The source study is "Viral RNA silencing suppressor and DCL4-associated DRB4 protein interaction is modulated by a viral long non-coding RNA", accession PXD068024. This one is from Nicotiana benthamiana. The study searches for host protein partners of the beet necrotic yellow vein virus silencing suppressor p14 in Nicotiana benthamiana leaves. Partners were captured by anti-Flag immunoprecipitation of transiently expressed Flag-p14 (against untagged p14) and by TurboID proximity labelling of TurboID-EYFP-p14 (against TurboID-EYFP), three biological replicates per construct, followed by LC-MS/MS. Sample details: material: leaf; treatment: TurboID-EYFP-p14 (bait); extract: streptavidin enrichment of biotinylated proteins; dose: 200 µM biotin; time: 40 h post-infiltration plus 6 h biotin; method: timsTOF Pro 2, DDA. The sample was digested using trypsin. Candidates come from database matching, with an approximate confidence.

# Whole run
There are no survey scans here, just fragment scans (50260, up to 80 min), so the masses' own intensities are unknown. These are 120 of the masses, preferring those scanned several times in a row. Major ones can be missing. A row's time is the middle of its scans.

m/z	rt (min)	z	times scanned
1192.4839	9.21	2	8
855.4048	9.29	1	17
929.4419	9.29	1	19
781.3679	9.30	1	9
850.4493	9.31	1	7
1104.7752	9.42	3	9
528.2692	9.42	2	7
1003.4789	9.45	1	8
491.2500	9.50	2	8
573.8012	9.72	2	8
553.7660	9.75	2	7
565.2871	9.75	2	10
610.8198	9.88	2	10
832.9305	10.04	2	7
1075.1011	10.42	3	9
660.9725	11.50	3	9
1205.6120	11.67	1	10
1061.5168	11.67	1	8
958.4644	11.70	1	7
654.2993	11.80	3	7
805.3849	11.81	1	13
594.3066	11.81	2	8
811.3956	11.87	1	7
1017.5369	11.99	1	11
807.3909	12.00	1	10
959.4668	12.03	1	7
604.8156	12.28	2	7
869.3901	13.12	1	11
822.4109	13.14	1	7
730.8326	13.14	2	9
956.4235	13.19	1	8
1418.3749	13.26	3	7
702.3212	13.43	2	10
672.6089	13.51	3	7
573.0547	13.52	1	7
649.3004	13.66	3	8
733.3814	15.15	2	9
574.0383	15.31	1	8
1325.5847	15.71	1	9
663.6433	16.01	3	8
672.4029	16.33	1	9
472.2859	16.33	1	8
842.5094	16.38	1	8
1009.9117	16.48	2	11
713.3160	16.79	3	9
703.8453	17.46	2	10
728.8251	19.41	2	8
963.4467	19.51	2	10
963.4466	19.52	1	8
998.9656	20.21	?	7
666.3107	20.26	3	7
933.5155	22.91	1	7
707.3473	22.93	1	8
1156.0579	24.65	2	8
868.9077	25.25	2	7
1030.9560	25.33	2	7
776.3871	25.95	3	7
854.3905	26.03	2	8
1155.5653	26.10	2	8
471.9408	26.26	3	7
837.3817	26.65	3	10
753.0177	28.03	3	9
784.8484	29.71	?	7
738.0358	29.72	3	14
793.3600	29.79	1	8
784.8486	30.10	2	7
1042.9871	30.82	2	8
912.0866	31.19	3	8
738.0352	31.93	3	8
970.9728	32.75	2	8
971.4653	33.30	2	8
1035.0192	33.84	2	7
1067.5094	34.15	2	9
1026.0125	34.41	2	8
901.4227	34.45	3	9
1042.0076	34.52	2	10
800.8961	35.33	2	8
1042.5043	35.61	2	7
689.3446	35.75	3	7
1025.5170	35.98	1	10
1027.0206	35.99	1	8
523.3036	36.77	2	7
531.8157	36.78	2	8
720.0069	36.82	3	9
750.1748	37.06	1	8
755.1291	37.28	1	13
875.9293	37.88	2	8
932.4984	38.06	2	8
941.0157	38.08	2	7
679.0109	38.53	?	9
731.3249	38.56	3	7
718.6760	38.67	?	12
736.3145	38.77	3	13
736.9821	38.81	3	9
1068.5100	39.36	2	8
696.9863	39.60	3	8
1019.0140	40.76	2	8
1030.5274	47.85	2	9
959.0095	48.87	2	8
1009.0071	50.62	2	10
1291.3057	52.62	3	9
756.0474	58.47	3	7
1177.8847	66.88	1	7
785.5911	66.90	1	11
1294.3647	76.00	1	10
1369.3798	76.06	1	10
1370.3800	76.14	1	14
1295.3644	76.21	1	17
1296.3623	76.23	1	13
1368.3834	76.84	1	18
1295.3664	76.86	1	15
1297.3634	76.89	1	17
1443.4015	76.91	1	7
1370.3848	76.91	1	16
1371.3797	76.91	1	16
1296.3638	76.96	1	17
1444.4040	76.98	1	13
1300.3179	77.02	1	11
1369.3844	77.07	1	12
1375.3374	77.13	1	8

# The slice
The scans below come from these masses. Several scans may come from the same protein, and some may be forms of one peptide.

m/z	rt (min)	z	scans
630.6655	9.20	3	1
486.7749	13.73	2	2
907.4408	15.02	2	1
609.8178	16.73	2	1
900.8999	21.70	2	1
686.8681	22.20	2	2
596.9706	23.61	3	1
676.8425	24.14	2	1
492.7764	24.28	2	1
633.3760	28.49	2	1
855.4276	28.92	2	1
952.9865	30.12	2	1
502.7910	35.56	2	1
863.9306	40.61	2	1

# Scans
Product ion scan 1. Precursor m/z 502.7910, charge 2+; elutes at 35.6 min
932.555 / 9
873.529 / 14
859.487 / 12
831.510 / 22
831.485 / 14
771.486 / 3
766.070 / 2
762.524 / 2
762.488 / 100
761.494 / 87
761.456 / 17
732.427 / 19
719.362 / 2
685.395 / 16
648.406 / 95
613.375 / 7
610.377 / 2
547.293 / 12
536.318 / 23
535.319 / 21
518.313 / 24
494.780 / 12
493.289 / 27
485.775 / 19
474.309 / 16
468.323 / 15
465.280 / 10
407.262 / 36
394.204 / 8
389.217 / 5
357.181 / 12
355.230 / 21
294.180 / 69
Ranked matches:
1) DQIIQLFK | 0.99
Protein: UBP1-associated proteins 1A-like (LOC104242097, A0A1U7Y823, Nicotiana sylvestris)
Assigned peaks:
mz,ion
294.180,y2
355.230,internal-QII
357.181,b3
389.217,internal-QLF
407.262,y3
535.319,y4
648.406,y5
761.494,y6

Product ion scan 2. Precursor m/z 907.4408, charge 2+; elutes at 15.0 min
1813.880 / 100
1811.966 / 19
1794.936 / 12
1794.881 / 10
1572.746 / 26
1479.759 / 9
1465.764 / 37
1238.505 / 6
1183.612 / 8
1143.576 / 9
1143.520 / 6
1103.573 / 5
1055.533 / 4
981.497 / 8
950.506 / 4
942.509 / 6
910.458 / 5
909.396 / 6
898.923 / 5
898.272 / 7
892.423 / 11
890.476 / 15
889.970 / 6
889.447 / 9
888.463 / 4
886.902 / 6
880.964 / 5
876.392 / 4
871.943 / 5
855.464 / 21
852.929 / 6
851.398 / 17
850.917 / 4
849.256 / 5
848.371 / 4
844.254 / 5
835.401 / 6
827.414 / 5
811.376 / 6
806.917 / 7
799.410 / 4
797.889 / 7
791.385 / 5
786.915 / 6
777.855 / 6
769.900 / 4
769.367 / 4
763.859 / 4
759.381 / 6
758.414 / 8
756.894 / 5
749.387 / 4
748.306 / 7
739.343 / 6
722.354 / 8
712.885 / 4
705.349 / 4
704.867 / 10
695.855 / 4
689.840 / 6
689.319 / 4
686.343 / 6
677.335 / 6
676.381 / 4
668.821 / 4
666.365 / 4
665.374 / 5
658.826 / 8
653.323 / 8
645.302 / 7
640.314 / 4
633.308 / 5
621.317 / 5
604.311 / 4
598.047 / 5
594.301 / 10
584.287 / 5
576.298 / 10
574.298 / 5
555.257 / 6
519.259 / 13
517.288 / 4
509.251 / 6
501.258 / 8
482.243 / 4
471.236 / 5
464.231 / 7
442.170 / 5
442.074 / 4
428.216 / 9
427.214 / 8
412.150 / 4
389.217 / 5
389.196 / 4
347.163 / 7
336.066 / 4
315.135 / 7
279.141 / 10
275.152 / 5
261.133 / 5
Ranked matches:
1) LQGGGGGGSGGSSPALGGIGDR | 0.90
Protein: Pumilio homolog 1 isoform X1 (LOC107771741, A0A1S3Y3F6, Nicotiana tabacum)
Assigned peaks:
mz,ion
347.163,y3
509.251,b7-H2O
574.298,y6
584.287,b8
758.414,y8
777.855,y20-H2O^2+
850.917,y21^2+
855.464,y9
898.923,prec-NH3^2+
942.509,y10
1143.576,y13
1572.746,y20
1813.880,prec

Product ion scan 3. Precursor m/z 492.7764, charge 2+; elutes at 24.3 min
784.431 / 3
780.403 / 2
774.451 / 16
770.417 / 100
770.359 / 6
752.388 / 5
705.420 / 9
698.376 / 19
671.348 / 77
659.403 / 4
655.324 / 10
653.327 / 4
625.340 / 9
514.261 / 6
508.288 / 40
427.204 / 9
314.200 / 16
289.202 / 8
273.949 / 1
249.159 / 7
Ranked matches:
1) TLVYYIGR | 0.90
Protein: Uncharacterized protein LOC104213101 isoform X1 (LOC104213101, A0A1U7VG46, Nicotiana sylvestris)
Assigned peaks:
mz,ion
508.288,y4
671.348,y5
770.417,y6

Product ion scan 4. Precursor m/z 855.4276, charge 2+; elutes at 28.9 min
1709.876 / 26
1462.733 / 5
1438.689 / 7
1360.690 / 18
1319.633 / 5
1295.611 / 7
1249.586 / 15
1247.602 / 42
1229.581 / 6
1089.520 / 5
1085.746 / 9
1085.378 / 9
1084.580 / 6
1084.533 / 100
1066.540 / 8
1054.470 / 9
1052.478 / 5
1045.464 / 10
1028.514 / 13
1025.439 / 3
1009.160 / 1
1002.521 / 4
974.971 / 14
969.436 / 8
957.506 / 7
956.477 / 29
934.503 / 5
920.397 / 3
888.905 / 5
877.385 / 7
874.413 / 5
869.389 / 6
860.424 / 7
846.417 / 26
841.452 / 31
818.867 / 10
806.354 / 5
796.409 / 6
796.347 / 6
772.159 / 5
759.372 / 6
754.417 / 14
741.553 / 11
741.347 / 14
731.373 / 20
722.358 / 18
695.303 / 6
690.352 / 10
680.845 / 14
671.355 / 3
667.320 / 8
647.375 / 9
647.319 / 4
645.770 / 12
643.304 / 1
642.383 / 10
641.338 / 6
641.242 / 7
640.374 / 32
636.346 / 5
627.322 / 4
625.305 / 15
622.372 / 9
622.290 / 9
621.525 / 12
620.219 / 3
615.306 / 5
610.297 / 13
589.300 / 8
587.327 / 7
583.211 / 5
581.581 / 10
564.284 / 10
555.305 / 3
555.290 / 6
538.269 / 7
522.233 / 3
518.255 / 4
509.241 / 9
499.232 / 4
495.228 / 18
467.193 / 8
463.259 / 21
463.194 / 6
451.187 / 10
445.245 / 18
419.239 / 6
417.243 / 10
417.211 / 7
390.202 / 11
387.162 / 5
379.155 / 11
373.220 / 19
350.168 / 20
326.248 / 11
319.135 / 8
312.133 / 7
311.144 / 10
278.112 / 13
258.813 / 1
Ranked matches:
1) TFTIYGADSNPGLTPR | 0.99
Protein: Kinesin-like calmodulin-binding protein (LOC107771889, A0A1S3Y4P0, Nicotiana tabacum)
Assigned peaks:
mz,ion
350.168,b3
373.220,y3
445.245,b4-H2O
463.259,b4
615.306,y12-H2O^2+
622.372,y6-H2O
640.374,y6
680.845,y13^2+
722.358,y14-H2O^2+
731.373,y14^2+
754.417,y7
841.452,y8
846.417,prec-H2O^2+
869.389,b8
956.477,y9
1052.478,b10-H2O
1066.540,y11-H2O
1084.533,y11
1229.581,y12-H2O
1247.602,y12
1319.633,b13-H2O
1360.690,y13
1438.689,b14

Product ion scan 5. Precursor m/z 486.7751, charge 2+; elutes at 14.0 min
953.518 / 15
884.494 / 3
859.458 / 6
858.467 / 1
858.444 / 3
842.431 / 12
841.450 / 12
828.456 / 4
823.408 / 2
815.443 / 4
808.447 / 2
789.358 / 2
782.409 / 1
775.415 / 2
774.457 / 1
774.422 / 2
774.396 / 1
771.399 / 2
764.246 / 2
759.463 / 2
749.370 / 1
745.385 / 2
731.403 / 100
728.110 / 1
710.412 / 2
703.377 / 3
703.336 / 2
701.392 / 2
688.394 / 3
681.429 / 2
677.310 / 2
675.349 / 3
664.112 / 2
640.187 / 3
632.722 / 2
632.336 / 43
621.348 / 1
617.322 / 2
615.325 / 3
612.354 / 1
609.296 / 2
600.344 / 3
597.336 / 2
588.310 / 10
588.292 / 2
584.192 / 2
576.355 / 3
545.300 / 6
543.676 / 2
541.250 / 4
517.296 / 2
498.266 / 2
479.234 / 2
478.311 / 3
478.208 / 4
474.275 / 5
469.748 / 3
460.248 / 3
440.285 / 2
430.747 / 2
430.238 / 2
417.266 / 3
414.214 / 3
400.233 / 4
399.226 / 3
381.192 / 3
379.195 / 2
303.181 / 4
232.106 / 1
Ranked matches:
1) LQVSELQR | 0.80
Protein: Kinesin-like calmodulin-binding protein (LOC107771889, A0A1S3Y4P0, Nicotiana tabacum), if the peptide is right
Assigned peaks:
mz,ion
303.181,y2
430.238,y7^2+
545.300,y4
632.336,y5
731.403,y6
841.450,y7-H2O
842.431,y7-NH3
859.458,y7

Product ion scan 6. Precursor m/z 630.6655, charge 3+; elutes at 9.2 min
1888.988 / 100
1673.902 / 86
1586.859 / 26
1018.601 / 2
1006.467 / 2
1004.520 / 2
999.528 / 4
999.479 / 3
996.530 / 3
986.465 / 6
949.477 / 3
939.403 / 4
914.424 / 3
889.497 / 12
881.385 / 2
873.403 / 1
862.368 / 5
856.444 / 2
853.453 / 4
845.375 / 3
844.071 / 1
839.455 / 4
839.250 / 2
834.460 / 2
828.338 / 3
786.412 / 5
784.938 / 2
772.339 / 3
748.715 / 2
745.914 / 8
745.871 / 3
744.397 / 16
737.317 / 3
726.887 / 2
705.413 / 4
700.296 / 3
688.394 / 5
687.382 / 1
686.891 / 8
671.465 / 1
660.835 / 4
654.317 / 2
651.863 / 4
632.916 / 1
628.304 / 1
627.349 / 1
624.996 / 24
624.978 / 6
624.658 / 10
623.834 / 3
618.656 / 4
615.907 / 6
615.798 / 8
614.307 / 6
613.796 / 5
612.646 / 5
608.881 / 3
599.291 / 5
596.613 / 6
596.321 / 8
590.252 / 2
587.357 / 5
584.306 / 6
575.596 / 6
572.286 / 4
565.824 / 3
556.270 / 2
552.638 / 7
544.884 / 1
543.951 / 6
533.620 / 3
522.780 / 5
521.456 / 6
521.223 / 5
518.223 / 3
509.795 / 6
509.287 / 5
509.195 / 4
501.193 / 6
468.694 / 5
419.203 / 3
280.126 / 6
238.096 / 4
Ranked matches:
1) SESVDAQGVKPSESTIKK | 0.90
Protein: Glutamic acid-rich protein-like isoform X1 (LOC104226847, A0A1U7WRC0, Nicotiana sylvestris)
Assigned peaks:
mz,ion
587.357,y11^2+
624.658,prec-H2O^3+
624.996,prec-NH3^3+
686.891,y13^2+
688.394,y6-NH3
705.413,y6
744.397,y14^2+
784.938,y15-H2O^2+
873.403,b9
889.497,y8
1586.859,y15
1673.902,y16

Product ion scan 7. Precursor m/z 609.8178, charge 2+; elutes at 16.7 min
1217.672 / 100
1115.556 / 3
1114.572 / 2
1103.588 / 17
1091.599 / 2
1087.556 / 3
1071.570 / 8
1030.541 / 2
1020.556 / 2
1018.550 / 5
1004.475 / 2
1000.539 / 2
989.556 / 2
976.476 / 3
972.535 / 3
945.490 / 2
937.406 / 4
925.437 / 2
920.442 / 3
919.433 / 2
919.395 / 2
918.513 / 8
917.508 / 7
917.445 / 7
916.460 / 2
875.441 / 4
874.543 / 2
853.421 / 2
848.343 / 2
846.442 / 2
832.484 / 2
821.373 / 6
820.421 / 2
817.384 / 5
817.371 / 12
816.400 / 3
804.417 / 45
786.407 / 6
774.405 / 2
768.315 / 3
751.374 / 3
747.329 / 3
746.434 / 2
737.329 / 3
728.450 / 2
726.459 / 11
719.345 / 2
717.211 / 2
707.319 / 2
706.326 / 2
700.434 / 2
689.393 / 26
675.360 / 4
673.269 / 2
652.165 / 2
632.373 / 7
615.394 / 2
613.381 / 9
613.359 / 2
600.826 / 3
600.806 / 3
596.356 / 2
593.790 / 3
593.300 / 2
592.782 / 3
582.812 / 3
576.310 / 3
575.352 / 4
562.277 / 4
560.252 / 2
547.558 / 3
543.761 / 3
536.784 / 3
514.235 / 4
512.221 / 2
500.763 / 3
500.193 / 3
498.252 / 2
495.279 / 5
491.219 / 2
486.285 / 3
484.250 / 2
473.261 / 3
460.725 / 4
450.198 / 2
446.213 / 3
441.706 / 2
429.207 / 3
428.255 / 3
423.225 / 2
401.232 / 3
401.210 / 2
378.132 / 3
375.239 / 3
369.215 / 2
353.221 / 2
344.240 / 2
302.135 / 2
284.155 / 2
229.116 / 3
Ranked matches:
1) EATIDGGSLTVR | 0.99
Protein: Uncharacterized protein LOC104230311 isoform X1 (LOC104230311, A0A1U7WN51, Nicotiana sylvestris)
Assigned peaks:
mz,ion
302.135,b3
375.239,y3
536.784,y11-NH3^2+
575.352,y5
600.806,prec-H2O^2+
632.373,y6
689.393,y7
786.407,y8-H2O
804.417,y8
917.508,y9
1000.539,y10-H2O
1018.550,y10
1071.570,y11-H2O

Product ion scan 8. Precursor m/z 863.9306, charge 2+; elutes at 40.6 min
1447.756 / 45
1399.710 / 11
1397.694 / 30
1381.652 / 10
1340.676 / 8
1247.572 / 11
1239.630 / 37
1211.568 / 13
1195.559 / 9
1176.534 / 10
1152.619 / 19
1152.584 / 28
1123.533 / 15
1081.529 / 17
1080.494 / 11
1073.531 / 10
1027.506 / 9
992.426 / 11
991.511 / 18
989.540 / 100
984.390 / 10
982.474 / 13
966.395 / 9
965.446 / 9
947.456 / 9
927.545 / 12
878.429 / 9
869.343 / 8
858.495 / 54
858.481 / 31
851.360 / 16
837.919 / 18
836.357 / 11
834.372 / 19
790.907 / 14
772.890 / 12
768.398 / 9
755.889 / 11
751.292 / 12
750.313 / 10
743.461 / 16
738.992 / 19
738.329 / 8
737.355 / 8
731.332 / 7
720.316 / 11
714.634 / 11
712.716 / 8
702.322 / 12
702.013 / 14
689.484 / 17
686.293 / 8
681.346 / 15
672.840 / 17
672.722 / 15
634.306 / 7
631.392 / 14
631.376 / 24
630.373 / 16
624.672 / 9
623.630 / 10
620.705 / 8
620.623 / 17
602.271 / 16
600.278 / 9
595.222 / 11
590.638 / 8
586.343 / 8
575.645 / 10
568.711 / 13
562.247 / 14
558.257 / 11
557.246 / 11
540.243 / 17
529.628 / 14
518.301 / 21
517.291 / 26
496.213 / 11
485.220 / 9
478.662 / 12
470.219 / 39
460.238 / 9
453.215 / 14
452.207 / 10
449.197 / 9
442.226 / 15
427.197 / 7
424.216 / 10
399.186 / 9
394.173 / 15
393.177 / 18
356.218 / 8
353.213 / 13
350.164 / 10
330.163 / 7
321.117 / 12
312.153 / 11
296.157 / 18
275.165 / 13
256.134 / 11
Ranked matches:
1) ESLGTSYMDLIELQK | 0.99
Protein: Pumilio homolog 1 isoform X1 (LOC107771741, A0A1S3Y3F6, Nicotiana tabacum)
Assigned peaks:
mz,ion
275.165,y2
312.153,b3-H2O
330.163,b3
356.218,internal-LIE
470.219,b5-H2O
517.291,y4
557.246,b6-H2O
630.373,y5
720.316,b7-H2O
738.329,b7
743.461,y6
755.889,y13^2+
790.907,y14-NH3^2+
851.360,b8-H2O
858.495,y7
966.395,b9-H2O
984.390,b9
989.540,y8
1152.584,y9
1239.630,y10
1340.676,y11
1397.694,y12

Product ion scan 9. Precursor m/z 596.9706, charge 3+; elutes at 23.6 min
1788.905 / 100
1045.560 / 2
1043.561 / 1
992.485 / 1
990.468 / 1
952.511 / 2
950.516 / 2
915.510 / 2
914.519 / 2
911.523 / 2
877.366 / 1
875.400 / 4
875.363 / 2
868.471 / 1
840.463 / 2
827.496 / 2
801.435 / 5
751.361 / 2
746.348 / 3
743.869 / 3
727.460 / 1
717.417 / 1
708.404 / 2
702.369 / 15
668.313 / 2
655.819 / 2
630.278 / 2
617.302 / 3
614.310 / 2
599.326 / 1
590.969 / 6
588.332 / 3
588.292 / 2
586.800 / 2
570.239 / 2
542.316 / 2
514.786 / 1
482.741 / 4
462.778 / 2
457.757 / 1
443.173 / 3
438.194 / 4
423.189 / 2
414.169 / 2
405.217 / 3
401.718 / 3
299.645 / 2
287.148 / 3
Ranked matches:
1) FRPTDEELVNHYLR | 0.99
Protein: Uncharacterized protein LOC104213101 isoform X1 (LOC104213101, A0A1U7VG46, Nicotiana sylvestris)
Assigned peaks:
mz,ion
287.148,b2-NH3
438.194,b7^2+
443.173,internal-PTDE
457.757,y7^2+
586.800,y9^2+
588.332,y4
590.969,prec-H2O^3+
617.302,b5
702.369,y5
746.348,b6
751.361,b12^2+
801.435,y6
875.400,b7
914.519,y7
1043.561,y8
1788.905,prec

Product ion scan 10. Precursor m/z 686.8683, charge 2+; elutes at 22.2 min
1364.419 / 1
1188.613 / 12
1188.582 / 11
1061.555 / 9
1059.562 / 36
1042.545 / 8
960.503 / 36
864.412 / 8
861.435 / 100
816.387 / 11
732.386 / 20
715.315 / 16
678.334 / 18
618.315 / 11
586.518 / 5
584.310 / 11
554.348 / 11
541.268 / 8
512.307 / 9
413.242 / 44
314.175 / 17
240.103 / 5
Ranked matches:
1) AIEVVELDQQTK | 0.90
Protein: Pumilio homolog 1 isoform X1 (LOC107771741, A0A1S3Y3F6, Nicotiana tabacum)
Assigned peaks:
mz,ion
314.175,b3
413.242,b4
512.307,b5
732.386,y6
861.435,y7
960.503,y8
1042.545,y9-NH3
1059.562,y9
1188.613,y10

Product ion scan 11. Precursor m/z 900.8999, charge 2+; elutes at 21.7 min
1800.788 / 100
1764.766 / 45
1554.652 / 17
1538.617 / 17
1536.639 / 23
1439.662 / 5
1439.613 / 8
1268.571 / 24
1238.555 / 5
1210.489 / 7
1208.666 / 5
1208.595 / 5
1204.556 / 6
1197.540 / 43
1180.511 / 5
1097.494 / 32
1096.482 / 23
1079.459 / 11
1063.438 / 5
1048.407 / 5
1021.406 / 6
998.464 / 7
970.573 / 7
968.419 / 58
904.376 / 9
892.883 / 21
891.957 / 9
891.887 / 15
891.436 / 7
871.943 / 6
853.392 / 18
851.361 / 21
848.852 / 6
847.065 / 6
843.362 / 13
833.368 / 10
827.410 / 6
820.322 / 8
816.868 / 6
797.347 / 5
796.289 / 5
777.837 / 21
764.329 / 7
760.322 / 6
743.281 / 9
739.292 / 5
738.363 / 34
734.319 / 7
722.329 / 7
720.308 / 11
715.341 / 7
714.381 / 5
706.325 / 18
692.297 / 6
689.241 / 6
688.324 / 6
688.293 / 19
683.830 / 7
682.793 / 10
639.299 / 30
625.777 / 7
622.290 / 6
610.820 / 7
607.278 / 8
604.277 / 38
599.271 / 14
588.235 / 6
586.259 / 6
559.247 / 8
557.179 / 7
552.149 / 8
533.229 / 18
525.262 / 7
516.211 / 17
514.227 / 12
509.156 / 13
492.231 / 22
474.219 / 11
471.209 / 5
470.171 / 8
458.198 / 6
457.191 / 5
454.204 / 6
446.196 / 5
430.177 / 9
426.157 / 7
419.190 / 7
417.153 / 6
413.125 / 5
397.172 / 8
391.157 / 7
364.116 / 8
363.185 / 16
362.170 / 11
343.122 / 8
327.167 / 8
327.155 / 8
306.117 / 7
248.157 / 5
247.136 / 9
Ranked matches:
1) VFDGNATQDDVFEDTK | 0.99
Protein: Kinesin-like calmodulin-binding protein (LOC107771889, A0A1S3Y4P0, Nicotiana tabacum)
Assigned peaks:
mz,ion
248.157,y2
362.170,b3
363.185,y3
419.190,b4
474.219,y4-H2O
492.231,y4
516.211,b5-NH3
533.229,b5
586.259,b6-H2O
599.271,y10^2+
604.277,b6
625.777,y11-H2O^2+
639.299,y5
682.793,y12-H2O^2+
688.293,b7-NH3
720.308,y13^2+
738.363,y6
777.837,y14^2+
833.368,b8
851.361,y15^2+
853.392,y7
891.887,prec-H2O^2+
968.419,y8
1063.438,b10
1079.459,y9-NH3
1096.482,y9
1180.511,y10-NH3
1197.540,y10
1268.571,y11
1439.613,y13
1536.639,b14-NH3
1554.652,y14
1800.788,prec

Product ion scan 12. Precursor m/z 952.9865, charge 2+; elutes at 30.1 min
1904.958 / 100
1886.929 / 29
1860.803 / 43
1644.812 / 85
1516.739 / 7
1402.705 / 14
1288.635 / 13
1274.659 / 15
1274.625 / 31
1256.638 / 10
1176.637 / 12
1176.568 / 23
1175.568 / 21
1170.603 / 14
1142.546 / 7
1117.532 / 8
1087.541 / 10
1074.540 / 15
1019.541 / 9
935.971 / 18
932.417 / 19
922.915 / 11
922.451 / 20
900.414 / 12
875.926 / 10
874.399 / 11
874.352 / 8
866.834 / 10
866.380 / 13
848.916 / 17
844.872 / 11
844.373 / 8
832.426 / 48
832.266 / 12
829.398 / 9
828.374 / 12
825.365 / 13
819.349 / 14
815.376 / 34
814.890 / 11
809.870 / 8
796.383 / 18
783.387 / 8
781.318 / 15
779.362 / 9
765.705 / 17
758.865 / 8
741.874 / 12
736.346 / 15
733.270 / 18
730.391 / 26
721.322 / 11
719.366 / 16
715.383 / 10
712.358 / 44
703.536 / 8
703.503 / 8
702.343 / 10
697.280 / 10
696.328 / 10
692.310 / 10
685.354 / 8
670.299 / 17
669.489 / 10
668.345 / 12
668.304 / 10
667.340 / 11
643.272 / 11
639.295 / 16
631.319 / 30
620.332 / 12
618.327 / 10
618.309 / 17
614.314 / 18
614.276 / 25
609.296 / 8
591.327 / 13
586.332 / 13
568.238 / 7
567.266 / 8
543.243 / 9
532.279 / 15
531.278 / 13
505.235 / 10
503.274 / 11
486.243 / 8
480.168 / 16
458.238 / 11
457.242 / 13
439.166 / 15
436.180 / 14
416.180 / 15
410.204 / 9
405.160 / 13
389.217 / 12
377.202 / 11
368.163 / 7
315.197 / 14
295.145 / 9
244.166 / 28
Ranked matches:
1) FIQNQVDEVLTSSEAPK | 0.50
2) FIQNQVDEVITSSEAPK | 0.50
The I/L forms fit the peaks equally well.
Protein: Glutamic acid-rich protein-like isoform X1 (LOC104226847, A0A1U7WRC0, Nicotiana sylvestris)
Assigned peaks for the leading candidate:
mz,ion
244.166,y2
315.197,y3
389.217,b3
405.160,internal-TSSE
486.243,b4-NH3
531.278,y5
618.309,y6
631.319,b5
702.343,y7-NH3
719.366,y7
730.391,b6
758.865,y14^2+
828.374,b7-NH3
832.426,y8
1175.568,y11
1176.568,y11 iso1
1256.638,y12-H2O
1274.659,y12
1402.705,y13
1516.739,y14
1644.812,y15
1904.958,prec

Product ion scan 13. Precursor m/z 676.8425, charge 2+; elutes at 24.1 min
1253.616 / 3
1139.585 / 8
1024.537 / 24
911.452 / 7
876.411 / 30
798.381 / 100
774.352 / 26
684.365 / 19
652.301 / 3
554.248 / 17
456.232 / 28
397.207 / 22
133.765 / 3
Ranked matches:
1) VNDLLEDLHER | 0.99
Protein: Kinesin-like calmodulin-binding protein (LOC107771889, A0A1S3Y4P0, Nicotiana tabacum)
Assigned peaks:
mz,ion
456.232,y7^2+
652.301,y5-NH3
684.365,b6
798.381,y6
911.452,y7
1024.537,y8
1139.585,y9
1253.616,y10

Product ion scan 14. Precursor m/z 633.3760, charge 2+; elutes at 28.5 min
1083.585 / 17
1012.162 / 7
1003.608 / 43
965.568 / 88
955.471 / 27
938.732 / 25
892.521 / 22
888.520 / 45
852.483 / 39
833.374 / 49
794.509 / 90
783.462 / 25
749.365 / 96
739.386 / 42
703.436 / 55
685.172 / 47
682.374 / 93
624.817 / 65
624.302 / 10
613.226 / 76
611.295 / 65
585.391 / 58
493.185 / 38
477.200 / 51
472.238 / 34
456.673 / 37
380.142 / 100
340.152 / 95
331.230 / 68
Ranked matches:
1) KIDDPIGLLPGK | 0.90
Protein: Kinesin-like calmodulin-binding protein (LOC107771889, A0A1S3Y4P0, Nicotiana tabacum)
Assigned peaks:
mz,ion
472.238,b4
682.374,b6
739.386,b7
794.509,y8
852.483,b8
892.521,y9-NH3
965.568,b9

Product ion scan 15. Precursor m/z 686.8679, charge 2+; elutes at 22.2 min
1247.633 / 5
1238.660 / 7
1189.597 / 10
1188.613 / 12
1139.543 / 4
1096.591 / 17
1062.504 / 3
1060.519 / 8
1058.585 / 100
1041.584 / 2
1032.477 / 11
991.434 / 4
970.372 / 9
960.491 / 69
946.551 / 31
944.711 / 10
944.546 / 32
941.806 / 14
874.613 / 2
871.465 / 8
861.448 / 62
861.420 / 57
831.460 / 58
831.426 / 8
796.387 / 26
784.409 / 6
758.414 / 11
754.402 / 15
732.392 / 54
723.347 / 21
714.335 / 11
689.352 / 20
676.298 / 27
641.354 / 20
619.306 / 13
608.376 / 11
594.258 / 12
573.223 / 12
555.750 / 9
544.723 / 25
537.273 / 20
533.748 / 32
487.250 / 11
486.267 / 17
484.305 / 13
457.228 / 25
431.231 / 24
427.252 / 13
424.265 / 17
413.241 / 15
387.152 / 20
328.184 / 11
Same precursor as scan 10 and at about the same time. The peaks in common include scan 10's b4, y6, y7, y8 and y10.
Ranked matches:
1) AIEVVELDQQTK | 0.90
Protein: Pumilio homolog 1 isoform X1 (LOC107771741, A0A1S3Y3F6, Nicotiana tabacum)
Assigned peaks:
mz,ion
413.241,b4
457.228,internal-EVVE
486.267,y4-H2O
487.250,y4-NH3
619.306,y5
641.354,b6
732.392,y6
861.420,y7
960.491,y8
1188.613,y10

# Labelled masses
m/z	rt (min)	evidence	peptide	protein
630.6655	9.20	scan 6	SESVDAQGVKPSESTIKK	Glutamic acid-rich protein-like isoform X1 (A0A1U7WRC0)
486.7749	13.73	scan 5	LQVSELQR (uncertain)	Kinesin-like calmodulin-binding protein (A0A1S3Y4P0), if the peptide is right
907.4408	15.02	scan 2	LQGGGGGGSGGSSPALGGIGDR	Pumilio homolog 1 isoform X1 (A0A1S3Y3F6)
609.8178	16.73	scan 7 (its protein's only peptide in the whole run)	EATIDGGSLTVR	Uncharacterized protein LOC104230311 isoform X1 (A0A1U7WN51) (rests on one peptide)
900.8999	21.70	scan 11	VFDGNATQDDVFEDTK	Kinesin-like calmodulin-binding protein (A0A1S3Y4P0)
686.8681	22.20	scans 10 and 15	AIEVVELDQQTK	Pumilio homolog 1 isoform X1 (A0A1S3Y3F6)
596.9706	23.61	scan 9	FRPTDEELVNHYLR	Uncharacterized protein LOC104213101 isoform X1 (A0A1U7VG46)
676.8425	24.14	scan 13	VNDLLEDLHER	Kinesin-like calmodulin-binding protein (A0A1S3Y4P0)
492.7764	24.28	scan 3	TLVYYIGR	Uncharacterized protein LOC104213101 isoform X1 (A0A1U7VG46)
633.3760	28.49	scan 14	KIDDPIGLLPGK	Kinesin-like calmodulin-binding protein (A0A1S3Y4P0)
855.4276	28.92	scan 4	TFTIYGADSNPGLTPR	Kinesin-like calmodulin-binding protein (A0A1S3Y4P0)
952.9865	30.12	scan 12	FIQNQVDEVLTSSEAPK (I or L uncertain)	Glutamic acid-rich protein-like isoform X1 (A0A1U7WRC0)
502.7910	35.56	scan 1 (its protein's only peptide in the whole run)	DQIIQLFK	UBP1-associated proteins 1A-like (A0A1U7Y823) (rests on one peptide)
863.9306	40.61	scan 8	ESLGTSYMDLIELQK	Pumilio homolog 1 isoform X1 (A0A1S3Y3F6)

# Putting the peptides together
- Scans 2, 8, 10 and 15: 3 peptides of Pumilio homolog 1 isoform X1 (LOC107771741, A0A1S3Y3F6, Nicotiana tabacum). These scans cover residues 131-152, 542-556 and 767-778 of its 1010 residues.
- Scans 3 and 9: 2 peptides of Uncharacterized protein LOC104213101 isoform X1 (LOC104213101, A0A1U7VG46, Nicotiana sylvestris). These scans cover residues 33-46 and 132-139 of its 645 residues.
- Scans 4, 11, 13 and 14: 4 peptides of Kinesin-like calmodulin-binding protein (LOC107771889, A0A1S3Y4P0, Nicotiana tabacum). These scans cover residues 504-515, 638-648, 937-952 and 977-992 of its 1265 residues. Scan 5 may belong here too.
- Scans 6 and 12: 2 peptides of Glutamic acid-rich protein-like isoform X1 (LOC104226847, A0A1U7WRC0, Nicotiana sylvestris). These scans cover residues 136-153 and 195-211 of its 483 residues.